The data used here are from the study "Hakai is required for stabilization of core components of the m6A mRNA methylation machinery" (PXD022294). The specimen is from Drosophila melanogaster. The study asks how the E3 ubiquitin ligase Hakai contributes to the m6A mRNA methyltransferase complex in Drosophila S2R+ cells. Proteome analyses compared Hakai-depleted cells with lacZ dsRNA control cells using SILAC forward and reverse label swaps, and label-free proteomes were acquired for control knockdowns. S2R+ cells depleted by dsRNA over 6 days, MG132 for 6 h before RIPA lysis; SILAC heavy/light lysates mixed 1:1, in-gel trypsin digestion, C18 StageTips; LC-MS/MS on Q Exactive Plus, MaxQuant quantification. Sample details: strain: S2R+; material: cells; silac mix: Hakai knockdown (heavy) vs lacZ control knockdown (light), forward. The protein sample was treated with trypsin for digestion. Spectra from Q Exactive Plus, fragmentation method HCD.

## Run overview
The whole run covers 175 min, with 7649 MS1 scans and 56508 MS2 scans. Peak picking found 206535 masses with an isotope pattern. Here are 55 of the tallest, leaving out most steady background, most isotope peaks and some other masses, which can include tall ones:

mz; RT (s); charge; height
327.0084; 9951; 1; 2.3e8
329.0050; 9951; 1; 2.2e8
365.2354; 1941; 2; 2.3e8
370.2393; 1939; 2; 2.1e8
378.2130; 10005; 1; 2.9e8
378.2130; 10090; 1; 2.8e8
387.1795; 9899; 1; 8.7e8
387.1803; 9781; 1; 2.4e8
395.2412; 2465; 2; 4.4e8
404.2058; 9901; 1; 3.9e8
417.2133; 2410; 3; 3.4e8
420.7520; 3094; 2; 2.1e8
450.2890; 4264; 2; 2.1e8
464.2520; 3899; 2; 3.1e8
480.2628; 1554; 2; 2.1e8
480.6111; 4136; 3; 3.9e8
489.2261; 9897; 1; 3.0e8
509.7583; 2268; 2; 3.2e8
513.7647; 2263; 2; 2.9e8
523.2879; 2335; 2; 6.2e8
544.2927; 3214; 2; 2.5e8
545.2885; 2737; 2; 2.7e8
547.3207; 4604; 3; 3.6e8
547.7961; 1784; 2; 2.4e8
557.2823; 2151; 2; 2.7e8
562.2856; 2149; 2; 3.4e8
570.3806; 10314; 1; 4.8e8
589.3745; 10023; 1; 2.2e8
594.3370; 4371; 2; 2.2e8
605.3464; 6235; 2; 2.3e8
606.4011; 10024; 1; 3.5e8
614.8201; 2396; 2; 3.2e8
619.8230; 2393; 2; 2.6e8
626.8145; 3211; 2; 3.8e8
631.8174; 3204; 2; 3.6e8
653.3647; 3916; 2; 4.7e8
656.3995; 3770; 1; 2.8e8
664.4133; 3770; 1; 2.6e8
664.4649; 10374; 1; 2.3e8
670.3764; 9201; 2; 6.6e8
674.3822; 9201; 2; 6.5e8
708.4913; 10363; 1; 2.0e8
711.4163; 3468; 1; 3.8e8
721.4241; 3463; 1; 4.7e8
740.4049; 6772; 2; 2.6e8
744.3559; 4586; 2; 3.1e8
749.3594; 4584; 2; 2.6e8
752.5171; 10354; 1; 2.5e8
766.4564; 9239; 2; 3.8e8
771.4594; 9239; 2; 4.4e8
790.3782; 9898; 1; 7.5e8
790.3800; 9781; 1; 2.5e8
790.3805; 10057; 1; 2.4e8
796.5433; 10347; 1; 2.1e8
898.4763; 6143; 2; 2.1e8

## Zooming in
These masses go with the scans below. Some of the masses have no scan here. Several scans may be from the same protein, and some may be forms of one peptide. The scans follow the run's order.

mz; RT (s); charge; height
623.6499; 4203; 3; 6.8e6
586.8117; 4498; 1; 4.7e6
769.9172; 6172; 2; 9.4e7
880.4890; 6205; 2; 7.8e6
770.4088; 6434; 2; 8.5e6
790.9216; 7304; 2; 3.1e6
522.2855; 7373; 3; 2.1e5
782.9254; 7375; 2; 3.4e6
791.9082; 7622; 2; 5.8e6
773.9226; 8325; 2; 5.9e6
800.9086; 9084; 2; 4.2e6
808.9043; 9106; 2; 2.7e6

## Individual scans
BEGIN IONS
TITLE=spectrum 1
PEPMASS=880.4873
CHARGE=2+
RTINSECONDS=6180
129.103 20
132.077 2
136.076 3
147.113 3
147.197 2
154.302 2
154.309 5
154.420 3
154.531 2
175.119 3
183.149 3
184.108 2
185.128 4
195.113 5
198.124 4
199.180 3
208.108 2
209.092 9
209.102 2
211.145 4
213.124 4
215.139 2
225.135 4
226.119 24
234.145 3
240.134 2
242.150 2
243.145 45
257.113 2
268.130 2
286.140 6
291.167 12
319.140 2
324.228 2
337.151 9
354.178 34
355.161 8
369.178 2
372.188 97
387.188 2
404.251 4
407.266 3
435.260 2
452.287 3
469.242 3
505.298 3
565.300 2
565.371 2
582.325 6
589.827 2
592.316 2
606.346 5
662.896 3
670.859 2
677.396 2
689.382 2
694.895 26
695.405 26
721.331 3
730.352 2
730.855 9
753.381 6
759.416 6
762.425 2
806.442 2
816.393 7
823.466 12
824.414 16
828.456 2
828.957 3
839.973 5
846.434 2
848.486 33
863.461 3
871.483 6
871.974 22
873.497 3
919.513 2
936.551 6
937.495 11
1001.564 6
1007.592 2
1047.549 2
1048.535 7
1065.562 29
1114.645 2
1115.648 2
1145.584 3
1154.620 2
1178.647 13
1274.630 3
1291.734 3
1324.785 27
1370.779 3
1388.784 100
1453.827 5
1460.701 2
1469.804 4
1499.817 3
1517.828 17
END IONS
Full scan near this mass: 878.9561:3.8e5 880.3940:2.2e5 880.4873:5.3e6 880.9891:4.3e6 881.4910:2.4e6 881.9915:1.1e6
Peaks accounted for: 147.113 y1, 234.145 y2, 291.167 y3, 404.251 y4, 505.298 y5, 606.346 y6, 753.381 y7, 824.414 y8, 937.495 y9, 1065.562 y10, 1178.647 y11, 589.827 y11²⁺, 1291.734 y12, 1388.784 y13, 694.895 y13²⁺, 1517.828 y14, 759.416 y14²⁺, 243.145 b2, 372.188 b3, 469.242 b4, 582.325 b5, 695.405 b6, 823.466 b7, 936.551 b8, 1007.592 b9, 1154.620 b10, 1469.804 b13, 129.103 y1-H2O, 689.382 y7-CH4SO, 1001.564 y10-CH4SO, 1047.549 y10-H2O, 1048.535 y10-NH3, 1114.645 y11-CH4SO, 1324.785 y13-CH4SO, 1370.779 y13-H2O, 662.896 y13-CH4SO²⁺, 1453.827 y14-CH4SO, 1499.817 y14-H2O, 225.135 b2-H2O, 226.119 b2-NH3, 354.178 b3-H2O, 355.161 b3-NH3, 565.300 b5-NH3, 677.396 b6-H2O, 806.442 b7-NH3, 848.486 parent-CH4SO²⁺, 871.483 parent-H2O²⁺, 871.974 parent-NH3²⁺, 183.149 int PL-CO, 185.128 int IA, 211.145 int PL, 215.139 int TL, 242.150 int IQ, 324.228 int PLI, 452.287 int PLIQ, 565.371 int PLIQI, 1115.648 y11-CH4SO iso1
Hits: {"NKEPLIQIAM[+15.9949]TTLGSK": 0.99}

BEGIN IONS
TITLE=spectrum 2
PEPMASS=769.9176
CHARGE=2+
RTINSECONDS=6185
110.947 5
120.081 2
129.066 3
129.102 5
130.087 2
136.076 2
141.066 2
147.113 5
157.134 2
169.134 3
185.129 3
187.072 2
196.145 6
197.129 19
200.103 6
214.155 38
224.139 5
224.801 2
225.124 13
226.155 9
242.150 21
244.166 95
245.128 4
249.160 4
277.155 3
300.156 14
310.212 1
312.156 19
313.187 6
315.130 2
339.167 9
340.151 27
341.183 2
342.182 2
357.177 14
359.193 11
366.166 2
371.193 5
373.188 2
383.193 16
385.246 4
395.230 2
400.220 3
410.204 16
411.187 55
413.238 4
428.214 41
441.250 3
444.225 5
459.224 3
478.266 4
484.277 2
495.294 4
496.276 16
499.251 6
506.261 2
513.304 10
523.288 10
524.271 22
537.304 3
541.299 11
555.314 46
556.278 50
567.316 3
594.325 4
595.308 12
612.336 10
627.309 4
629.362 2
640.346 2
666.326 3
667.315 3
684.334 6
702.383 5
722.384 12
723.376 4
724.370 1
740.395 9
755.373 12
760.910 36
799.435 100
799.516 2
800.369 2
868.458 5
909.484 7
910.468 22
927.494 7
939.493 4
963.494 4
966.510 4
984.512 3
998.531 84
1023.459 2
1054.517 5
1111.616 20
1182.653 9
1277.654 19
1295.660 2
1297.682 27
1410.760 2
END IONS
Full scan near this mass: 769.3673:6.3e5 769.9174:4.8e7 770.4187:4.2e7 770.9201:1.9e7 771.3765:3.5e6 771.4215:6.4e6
Peaks accounted for: 147.113 y1, 244.166 y2, 359.193 y3, 555.314 y5, 702.383 y6, 799.435 y7, 400.220 y7²⁺, 927.494 y8, 998.531 y9, 1111.616 y10, 1182.653 y11, 1297.682 y12, 1410.760 y13, 242.150 b2, 357.177 b3, 428.214 b4, 541.299 b5, 612.336 b6, 740.395 b7, 984.512 b9, 1295.660 b12, 129.102 y1-H2O, 130.087 y1-NH3, 226.155 y2-H2O, 341.183 y3-H2O, 537.304 y5-H2O, 909.484 y8-H2O, 910.468 y8-NH3, 224.139 b2-H2O, 225.124 b2-NH3, 339.167 b3-H2O, 340.151 b3-NH3, 410.204 b4-H2O, 411.187 b4-NH3, 523.288 b5-H2O, 524.271 b5-NH3, 594.325 b6-H2O, 595.308 b6-NH3, 722.384 b7-H2O, 966.510 b9-H2O, 1277.654 b12-H2O, 214.155 a2, 513.304 a5, 760.910 parent-H2O²⁺, 157.134 int AI-CO, 169.134 int PV-CO, 185.129 int AI, 187.072 int DA, 197.129 int PV, 200.103 int AQ, 245.128 int PF, 300.156 int LDA, 312.156 int PVD, 313.187 int IAQ, 342.182 int PFP, 371.193 int DAIA, 373.188 int QPF, 413.238 int LDAI, 441.250 int PFPV, 444.225 int AQPF, 459.224 int FPVD, 556.278 int PFPVD, 120.081 imm(F)
Hits: {"QLDAIAQPFPVDPK": 0.99}

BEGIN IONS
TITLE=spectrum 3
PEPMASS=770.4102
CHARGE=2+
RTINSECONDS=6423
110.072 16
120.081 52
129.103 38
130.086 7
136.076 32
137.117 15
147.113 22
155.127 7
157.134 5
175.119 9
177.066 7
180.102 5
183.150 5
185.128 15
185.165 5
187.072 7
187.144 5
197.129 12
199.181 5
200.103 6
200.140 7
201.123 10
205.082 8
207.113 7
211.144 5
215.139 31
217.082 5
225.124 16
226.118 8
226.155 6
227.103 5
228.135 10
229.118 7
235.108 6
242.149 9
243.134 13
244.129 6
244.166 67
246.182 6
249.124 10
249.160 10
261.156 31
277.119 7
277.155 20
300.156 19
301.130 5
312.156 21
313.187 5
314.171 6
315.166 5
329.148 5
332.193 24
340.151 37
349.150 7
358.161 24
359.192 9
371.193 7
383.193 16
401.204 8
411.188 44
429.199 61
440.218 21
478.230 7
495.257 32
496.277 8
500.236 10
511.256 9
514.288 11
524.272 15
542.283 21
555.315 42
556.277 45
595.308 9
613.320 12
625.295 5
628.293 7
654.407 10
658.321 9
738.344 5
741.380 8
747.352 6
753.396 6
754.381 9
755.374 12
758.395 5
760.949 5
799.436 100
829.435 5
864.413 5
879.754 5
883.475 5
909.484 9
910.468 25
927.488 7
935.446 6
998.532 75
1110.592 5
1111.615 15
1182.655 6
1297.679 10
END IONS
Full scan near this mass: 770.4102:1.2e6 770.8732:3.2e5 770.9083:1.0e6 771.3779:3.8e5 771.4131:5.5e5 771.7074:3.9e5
Relative to scan 2, this peptide measures about 0.99 Da heavier. Recurring here: that scan's y3, y5, y7, y8, y9, y10, y11 and y12. Moved by the same mass: that scan's b2 to 243.134, b3 to 358.161, b4 to 429.199, b5 to 542.283, b6 to 613.320.
Peaks accounted for: 147.113 y1, 244.166 y2, 359.192 y3, 555.315 y5, 799.436 y7, 927.488 y8, 998.532 y9, 1111.615 y10, 1182.655 y11, 1297.679 y12, 243.134 b2, 358.161 b3, 429.199 b4, 542.283 b5, 613.320 b6, 741.380 b7, 129.103 y1-H2O, 130.086 y1-NH3, 226.155 y2-H2O, 909.484 y8-H2O, 910.468 y8-NH3, 225.124 b2-H2O, 340.151 b3-H2O, 411.188 b4-H2O, 524.272 b5-H2O, 595.308 b6-H2O, 215.139 a2, 401.204 a4, 514.288 a5, 157.134 int AI-CO, 185.128 int AI, 187.072 int DA, 197.129 int PV, 200.103 int AQ, 201.123 int LD-CO, 226.118 int QP, 229.118 int LD, 300.156 int LDA, 312.156 int PVD, 313.187 int IAQ, 371.193 int DAIA, 556.277 int PFPVD, 120.081 imm(F)
Hits: {"Q[+0.9840]LDAIAQPFPVDPK": 0.99}

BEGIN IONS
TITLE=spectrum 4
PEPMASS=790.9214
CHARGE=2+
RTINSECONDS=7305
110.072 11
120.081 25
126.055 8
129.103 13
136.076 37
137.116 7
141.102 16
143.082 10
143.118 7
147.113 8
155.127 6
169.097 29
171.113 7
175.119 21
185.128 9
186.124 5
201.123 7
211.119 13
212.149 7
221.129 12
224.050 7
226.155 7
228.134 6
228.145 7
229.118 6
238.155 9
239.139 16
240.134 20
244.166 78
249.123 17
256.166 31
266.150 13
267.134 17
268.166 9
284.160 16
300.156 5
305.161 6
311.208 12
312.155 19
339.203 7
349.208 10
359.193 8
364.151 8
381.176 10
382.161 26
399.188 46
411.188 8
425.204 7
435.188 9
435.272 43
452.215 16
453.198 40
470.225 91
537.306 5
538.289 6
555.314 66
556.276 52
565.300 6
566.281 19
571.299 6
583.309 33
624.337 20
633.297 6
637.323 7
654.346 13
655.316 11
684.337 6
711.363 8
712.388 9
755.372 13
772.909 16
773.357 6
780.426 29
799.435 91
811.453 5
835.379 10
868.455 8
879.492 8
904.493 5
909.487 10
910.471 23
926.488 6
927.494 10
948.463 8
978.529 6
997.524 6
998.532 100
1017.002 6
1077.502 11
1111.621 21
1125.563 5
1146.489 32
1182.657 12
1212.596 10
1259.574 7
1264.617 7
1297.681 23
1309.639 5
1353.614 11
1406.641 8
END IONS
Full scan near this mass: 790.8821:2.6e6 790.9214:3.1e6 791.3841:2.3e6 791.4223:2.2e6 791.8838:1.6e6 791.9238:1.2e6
Peaks accounted for: nothing assigned
Hits: none found

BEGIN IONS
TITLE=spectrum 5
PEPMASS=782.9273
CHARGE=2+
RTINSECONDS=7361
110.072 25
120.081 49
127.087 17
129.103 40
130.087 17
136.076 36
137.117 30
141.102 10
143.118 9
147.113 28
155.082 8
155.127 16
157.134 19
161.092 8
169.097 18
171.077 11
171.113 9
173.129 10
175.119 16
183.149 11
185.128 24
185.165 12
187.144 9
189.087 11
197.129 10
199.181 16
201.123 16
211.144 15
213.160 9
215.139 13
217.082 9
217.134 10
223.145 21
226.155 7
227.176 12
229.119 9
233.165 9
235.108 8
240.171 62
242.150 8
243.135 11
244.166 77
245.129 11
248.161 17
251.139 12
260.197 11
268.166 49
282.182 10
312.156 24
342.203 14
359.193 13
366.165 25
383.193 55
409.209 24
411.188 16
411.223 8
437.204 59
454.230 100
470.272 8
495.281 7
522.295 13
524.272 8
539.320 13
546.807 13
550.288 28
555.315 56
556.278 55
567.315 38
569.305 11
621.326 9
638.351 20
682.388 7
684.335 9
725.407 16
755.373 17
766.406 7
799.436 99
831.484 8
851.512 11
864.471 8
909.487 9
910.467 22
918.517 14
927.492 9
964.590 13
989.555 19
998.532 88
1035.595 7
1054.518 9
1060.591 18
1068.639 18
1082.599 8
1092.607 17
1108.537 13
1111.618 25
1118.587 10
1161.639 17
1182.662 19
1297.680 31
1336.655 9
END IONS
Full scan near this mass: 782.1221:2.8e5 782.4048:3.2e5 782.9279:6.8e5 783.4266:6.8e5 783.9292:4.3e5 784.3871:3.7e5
Compared with scan 2, the neutral mass is about 26.02 Da heavier. Recurring here: scan 2's y3, y5, y7, y8, y9, y10, y11 and y12. Shifted by that mass: that scan's b2 to 268.166, b3 to 383.193, b4 to 454.230, b5 to 567.315, b6 to 638.351.
Peaks accounted for: 147.113 y1, 244.166 y2, 359.193 y3, 555.315 y5, 799.436 y7, 927.492 y8, 998.532 y9, 1111.618 y10, 1182.662 y11, 1297.680 y12, 155.082 b1, 268.166 b2, 383.193 b3, 454.230 b4, 567.315 b5, 638.351 b6, 766.406 b7, 129.103 y1-H2O, 130.087 y1-NH3, 226.155 y2-H2O, 909.487 y8-H2O, 910.467 y8-NH3, 251.139 b2-NH3, 366.165 b3-NH3, 437.204 b4-NH3, 550.288 b5-NH3, 621.326 b6-NH3, 127.087 a1, 240.171 a2, 539.320 a5, 157.134 int AI-CO, 185.128 int AI, 197.129 int PV, 201.123 int LD-CO, 217.134 int PF-CO, 229.119 int LD, 245.129 int PF, 312.156 int PVD, 409.209 int PVDP, 556.278 int PFPVD, 120.081 imm(F)
Hits: {"[+26.0157]-QLDAIAQPFPVDPK": 0.90}

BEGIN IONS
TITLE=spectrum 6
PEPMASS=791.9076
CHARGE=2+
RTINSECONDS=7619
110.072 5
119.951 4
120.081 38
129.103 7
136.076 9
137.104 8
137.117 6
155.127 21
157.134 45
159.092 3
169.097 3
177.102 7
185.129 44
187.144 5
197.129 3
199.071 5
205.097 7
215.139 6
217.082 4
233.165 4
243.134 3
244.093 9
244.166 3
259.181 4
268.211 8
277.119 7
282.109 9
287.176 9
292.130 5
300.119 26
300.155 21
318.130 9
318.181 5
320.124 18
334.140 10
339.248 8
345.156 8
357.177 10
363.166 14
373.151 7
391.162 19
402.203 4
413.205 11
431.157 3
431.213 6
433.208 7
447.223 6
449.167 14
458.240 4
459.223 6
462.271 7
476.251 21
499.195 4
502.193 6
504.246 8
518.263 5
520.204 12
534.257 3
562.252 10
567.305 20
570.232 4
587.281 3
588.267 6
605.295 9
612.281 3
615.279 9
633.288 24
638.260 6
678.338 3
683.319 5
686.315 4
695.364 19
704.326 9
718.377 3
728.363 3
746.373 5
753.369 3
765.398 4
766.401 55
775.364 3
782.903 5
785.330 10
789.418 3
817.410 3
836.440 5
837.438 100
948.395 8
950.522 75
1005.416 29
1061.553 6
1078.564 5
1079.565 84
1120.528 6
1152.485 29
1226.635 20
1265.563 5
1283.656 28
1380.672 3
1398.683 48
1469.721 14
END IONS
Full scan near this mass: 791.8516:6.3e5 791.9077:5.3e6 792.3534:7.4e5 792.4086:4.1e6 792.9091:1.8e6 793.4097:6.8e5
Peaks accounted for: 155.127 y1, 268.211 y2, 339.248 y3, 567.305 y4, 695.364 y5, 766.401 y6, 837.438 y7, 950.522 y8, 1079.565 y9, 1226.635 y10, 1283.656 y11, 1398.683 y12, 1469.721 y13, 185.129 b2, 300.155 b3, 357.177 b4, 504.246 b5, 633.288 b6, 746.373 b7, 817.410 b8, 137.117 y1-H2O, 678.338 y5-NH3, 1061.553 y9-H2O, 1380.672 y12-H2O, 615.279 b6-H2O, 728.363 b7-H2O, 157.134 a2, 476.251 a5, 605.295 a6, 718.377 a7, 789.418 a8, 782.903 parent-H2O²⁺, 177.102 int GF-CO, 205.097 int GF, 215.139 int EL-CO, 243.134 int EL, 244.093 int ADG, 277.119 int FE, 320.124 int DGF, 334.140 int GFE, 391.162 int ADGF, 447.223 int GFEL, 449.167 int DGFE, 499.195 int AAQC[+125.0477], 120.081 imm(F)
Hits: {"IADGFELAAQC[+125.0477]AIK[+8.0142]": 0.99}

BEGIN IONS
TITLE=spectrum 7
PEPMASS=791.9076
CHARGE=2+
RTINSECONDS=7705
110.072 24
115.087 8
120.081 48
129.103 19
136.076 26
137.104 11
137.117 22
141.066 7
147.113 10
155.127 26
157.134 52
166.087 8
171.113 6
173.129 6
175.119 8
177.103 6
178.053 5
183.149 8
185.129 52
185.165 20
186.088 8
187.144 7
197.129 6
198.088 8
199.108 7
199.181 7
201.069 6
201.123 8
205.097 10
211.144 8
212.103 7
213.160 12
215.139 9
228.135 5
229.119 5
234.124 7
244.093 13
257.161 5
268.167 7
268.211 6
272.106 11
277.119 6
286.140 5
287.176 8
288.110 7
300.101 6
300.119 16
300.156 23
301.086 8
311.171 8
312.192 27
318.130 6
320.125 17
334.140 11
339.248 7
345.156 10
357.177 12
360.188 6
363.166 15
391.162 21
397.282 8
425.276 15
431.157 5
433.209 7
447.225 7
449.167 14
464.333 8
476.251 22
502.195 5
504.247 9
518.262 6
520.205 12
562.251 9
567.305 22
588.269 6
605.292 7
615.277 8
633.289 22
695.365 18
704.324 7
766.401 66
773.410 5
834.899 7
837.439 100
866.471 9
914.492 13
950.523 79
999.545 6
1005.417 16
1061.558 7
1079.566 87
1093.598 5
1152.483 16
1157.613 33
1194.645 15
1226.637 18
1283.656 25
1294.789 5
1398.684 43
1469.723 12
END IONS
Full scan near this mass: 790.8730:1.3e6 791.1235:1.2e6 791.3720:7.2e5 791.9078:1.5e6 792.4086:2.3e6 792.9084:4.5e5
Same precursor as scan 6. The peaks in common include scan 6's y6, y7, y8, y9, y10, y11, y12 and y13.
Peaks accounted for: 155.127 y1, 268.211 y2, 339.248 y3, 567.305 y4, 695.365 y5, 766.401 y6, 837.439 y7, 950.523 y8, 1079.566 y9, 1226.637 y10, 1283.656 y11, 1398.684 y12, 1469.723 y13, 185.129 b2, 300.156 b3, 357.177 b4, 504.247 b5, 633.289 b6, 137.117 y1-H2O, 1061.558 y9-H2O, 615.277 b6-H2O, 157.134 a2, 476.251 a5, 605.292 a6, 177.103 int GF-CO, 205.097 int GF, 244.093 int ADG, 272.106 int C[+125.0477]A-CO, 277.119 int FE, 300.101 int C[+125.0477]A, 320.125 int DGF, 334.140 int GFE, 391.162 int ADGF, 447.225 int GFEL, 449.167 int DGFE, 120.081 imm(F)
Hits: {"IADGFELAAQC[+125.0477]AIK[+8.0142]": 0.99}

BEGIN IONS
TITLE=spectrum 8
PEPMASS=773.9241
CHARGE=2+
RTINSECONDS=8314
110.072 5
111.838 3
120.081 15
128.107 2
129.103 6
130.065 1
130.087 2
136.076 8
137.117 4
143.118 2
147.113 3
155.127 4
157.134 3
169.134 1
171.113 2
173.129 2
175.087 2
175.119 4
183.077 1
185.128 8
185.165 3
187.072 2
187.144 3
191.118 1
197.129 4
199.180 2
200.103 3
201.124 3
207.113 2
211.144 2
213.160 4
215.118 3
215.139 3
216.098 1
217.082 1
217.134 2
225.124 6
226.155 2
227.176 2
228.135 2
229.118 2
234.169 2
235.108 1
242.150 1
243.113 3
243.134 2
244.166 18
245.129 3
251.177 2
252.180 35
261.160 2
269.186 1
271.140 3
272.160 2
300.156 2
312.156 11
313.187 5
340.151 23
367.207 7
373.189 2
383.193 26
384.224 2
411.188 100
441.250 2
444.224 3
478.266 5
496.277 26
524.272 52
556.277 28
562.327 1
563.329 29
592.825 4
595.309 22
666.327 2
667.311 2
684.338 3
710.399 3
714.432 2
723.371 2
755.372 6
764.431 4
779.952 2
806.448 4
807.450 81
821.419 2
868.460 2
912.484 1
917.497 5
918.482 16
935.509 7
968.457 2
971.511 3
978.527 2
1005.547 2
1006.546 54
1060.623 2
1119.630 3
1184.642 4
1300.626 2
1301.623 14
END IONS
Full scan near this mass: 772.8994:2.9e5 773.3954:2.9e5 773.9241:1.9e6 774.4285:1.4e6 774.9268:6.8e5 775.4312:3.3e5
Relative to scan 2, the neutral mass is about 8.01 Da heavier. The peaks in common include scan 2's b2. Shifted by that mass: that scan's y1 to 155.127, y2 to 252.180, y3 to 367.207, y5 to 563.329, y6 to 710.399.
Peaks accounted for: 155.127 y1, 252.180 y2, 367.207 y3, 563.329 y5, 710.399 y6, 807.450 y7, 935.509 y8, 1006.546 y9, 1119.630 y10, 242.150 b2, 137.117 y1-H2O, 234.169 y2-H2O, 917.497 y8-H2O, 918.482 y8-NH3, 225.124 b2-NH3, 340.151 b3-NH3, 411.188 b4-NH3, 524.272 b5-NH3, 595.309 b6-NH3, 723.371 b7-NH3, 157.134 int AI-CO, 169.134 int PV-CO, 185.128 int AI, 187.072 int DA, 197.129 int PV, 200.103 int AQ, 201.124 int LD-CO, 217.134 int PF-CO, 229.118 int LD, 245.129 int PF, 300.156 int LDA, 312.156 int PVD, 313.187 int IAQ, 373.189 int QPF, 384.224 int AIAQ, 441.250 int PFPV, 444.224 int AQPF, 556.277 int PFPVD, 120.081 imm(F)
Hits: {"QLDAIAQPFPVDPK[+8.0142]": 0.99}

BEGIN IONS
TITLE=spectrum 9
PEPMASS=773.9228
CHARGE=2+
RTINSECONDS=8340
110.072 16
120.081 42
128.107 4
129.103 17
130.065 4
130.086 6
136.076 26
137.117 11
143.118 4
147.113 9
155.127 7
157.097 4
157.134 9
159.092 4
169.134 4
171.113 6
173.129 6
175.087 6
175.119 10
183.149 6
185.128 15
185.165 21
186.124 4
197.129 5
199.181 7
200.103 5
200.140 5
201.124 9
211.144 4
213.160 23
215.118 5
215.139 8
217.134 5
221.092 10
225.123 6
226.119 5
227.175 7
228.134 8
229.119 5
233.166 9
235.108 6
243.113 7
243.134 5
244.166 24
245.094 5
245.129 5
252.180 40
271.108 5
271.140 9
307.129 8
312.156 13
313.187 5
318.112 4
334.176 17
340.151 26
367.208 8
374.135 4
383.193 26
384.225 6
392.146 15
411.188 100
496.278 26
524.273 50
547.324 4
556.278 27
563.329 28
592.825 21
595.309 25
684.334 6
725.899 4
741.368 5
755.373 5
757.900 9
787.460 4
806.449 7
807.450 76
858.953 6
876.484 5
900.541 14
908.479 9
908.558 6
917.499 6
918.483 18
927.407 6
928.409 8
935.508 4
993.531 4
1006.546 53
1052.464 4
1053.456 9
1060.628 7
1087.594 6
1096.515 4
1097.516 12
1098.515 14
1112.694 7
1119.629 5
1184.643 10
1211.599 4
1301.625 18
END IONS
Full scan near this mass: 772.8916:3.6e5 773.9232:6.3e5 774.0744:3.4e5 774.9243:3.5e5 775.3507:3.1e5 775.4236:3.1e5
Same precursor as scan 8 and at about the same time. The peaks in common include that scan's y1, y2, y3, y5, y7, y8, y9 and y10.
Peaks accounted for: 155.127 y1, 252.180 y2, 367.208 y3, 563.329 y5, 807.450 y7, 935.508 y8, 1006.546 y9, 1119.629 y10, 137.117 y1-H2O, 917.499 y8-H2O, 918.483 y8-NH3, 225.123 b2-NH3, 340.151 b3-NH3, 411.188 b4-NH3, 524.273 b5-NH3, 595.309 b6-NH3, 312.156 int PVD, 313.187 int IAQ, 384.225 int AIAQ, 556.278 int PFPVD, 120.081 imm(F)
Hits: {"QLDAIAQPFPVDPK[+8.0142]": 0.99}

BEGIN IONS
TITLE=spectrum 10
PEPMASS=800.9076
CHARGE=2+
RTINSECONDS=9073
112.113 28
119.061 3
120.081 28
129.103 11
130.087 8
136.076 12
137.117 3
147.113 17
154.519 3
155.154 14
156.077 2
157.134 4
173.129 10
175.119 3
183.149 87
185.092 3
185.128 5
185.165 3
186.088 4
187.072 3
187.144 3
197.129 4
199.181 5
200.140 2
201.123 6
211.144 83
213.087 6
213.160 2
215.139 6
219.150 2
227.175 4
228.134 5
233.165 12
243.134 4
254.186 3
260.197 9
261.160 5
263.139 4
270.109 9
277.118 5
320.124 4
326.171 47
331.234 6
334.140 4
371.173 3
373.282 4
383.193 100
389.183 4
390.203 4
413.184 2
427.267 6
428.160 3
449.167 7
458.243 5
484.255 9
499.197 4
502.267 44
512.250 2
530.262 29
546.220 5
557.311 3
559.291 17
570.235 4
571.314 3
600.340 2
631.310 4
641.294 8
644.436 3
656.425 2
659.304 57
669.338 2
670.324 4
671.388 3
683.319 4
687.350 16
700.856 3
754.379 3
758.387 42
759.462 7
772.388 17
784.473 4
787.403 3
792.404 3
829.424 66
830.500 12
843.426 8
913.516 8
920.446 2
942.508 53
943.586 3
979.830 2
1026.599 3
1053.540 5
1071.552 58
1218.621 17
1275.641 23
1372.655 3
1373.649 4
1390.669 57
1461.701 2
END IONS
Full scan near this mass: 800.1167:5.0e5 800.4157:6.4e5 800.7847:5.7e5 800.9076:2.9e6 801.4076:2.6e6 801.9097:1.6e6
Peaks accounted for: 147.113 y1, 260.197 y2, 331.234 y3, 559.291 y4, 687.350 y5, 758.387 y6, 829.424 y7, 942.508 y8, 1071.552 y9, 1218.621 y10, 1275.641 y11, 1390.669 y12, 1461.701 y13, 211.144 b2, 326.171 b3, 383.193 b4, 530.262 b5, 659.304 b6, 772.388 b7, 843.426 b8, 129.103 y1-H2O, 130.087 y1-NH3, 670.324 y5-NH3, 1053.540 y9-H2O, 1372.655 y12-H2O, 1373.649 y12-NH3, 512.250 b5-H2O, 641.294 b6-H2O, 754.379 b7-H2O, 112.113 a1, 183.149 a2, 502.267 a5, 631.310 a6, 157.134 int LA-CO, 185.128 int LA, 187.072 int AD, 215.139 int EL-CO, 243.134 int EL, 277.118 int FE, 320.124 int DGF, 334.140 int GFE, 390.203 int FEL, 413.184 int C[+125.0477]AI, 428.160 int AQC[+125.0477], 449.167 int DGFE, 499.197 int AAQC[+125.0477], 120.081 imm(F)
Hits: {"[+26.0157]-IADGFELAAQC[+125.0477]AIK": 0.85, "another sequence or form": 0.15}

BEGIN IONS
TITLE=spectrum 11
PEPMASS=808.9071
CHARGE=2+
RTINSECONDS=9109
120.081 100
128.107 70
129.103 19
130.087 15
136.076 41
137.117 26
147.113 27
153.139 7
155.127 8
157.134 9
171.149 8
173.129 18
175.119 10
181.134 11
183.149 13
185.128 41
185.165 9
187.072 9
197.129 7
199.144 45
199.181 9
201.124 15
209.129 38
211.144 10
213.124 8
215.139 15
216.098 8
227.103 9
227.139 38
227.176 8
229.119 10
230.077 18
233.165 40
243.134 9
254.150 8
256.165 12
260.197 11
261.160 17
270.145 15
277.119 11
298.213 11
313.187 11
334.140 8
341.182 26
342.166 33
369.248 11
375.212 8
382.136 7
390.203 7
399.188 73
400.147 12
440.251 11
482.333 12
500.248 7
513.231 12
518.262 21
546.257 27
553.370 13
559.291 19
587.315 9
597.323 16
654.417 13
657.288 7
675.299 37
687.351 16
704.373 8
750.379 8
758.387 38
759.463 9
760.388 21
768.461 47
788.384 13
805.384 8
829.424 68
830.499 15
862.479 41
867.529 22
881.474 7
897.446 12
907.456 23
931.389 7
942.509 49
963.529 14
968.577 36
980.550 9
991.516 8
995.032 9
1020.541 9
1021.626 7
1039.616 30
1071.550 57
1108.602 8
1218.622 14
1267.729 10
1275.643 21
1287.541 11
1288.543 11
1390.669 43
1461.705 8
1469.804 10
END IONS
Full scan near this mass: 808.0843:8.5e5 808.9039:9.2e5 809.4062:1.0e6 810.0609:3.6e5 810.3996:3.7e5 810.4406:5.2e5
Relative to scan 10, the neutral mass is about 16.00 Da heavier. The peaks in common include scan 10's y6, y7, y8, y9, y10, y11, y12 and y13. Shifted by that mass: scan 10's b2 to 227.139, b3 to 342.166, b4 to 399.188, b5 to 546.257, b6 to 675.299.
Peaks accounted for: 147.113 y1, 260.197 y2, 559.291 y4, 687.351 y5, 758.387 y6, 829.424 y7, 942.509 y8, 1071.550 y9, 1218.622 y10, 1275.643 y11, 1390.669 y12, 1461.705 y13, 227.139 b2, 342.166 b3, 399.188 b4, 546.257 b5, 675.299 b6, 788.384 b7, 129.103 y1-H2O, 130.087 y1-NH3, 209.129 b2-H2O, 657.288 b6-H2O, 128.107 a1, 199.144 a2, 518.262 a5, 760.388 a7, 157.134 int LA-CO, 185.128 int LA, 187.072 int AD, 215.139 int EL-CO, 243.134 int EL, 256.165 int LAA, 277.119 int FE, 334.140 int GFE, 390.203 int FEL, 120.081 imm(F)
Hits: {"[+42.0106]-IADGFELAAQC[+125.0477]AIK": 0.80, "another sequence or form": 0.20}

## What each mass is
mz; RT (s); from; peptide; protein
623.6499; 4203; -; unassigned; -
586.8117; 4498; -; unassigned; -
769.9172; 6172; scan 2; QLDAIAQPFPVDPK; CCT5
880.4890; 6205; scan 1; NKEPLIQIAM[+15.9949]TTLGSK; CCT5
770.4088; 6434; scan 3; Q[+0.9840]LDAIAQPFPVDPK; CCT5
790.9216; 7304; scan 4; unassigned; -
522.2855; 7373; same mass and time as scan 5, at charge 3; [+26.0157]-QLDAIAQPFPVDPK; CCT5
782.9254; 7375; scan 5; [+26.0157]-QLDAIAQPFPVDPK; CCT5
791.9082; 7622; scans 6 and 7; IADGFELAAQC[+125.0477]AIK[+8.0142]; CCT5
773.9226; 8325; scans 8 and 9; QLDAIAQPFPVDPK[+8.0142]; CCT5
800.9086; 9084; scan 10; [+26.0157]-IADGFELAAQC[+125.0477]AIK; CCT5
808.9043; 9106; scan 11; [+42.0106]-IADGFELAAQC[+125.0477]AIK (uncertain); CCT5, if the peptide is right

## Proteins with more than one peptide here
- Scans 1, 2, 3, 5, 6, 7, 8, 9 and 10: 3 peptides of T-complex protein 1 subunit epsilon (CCT5, Q7KKI0). These scans cover residues 134-177 of its 542 residues. Scan 11 may belong here too.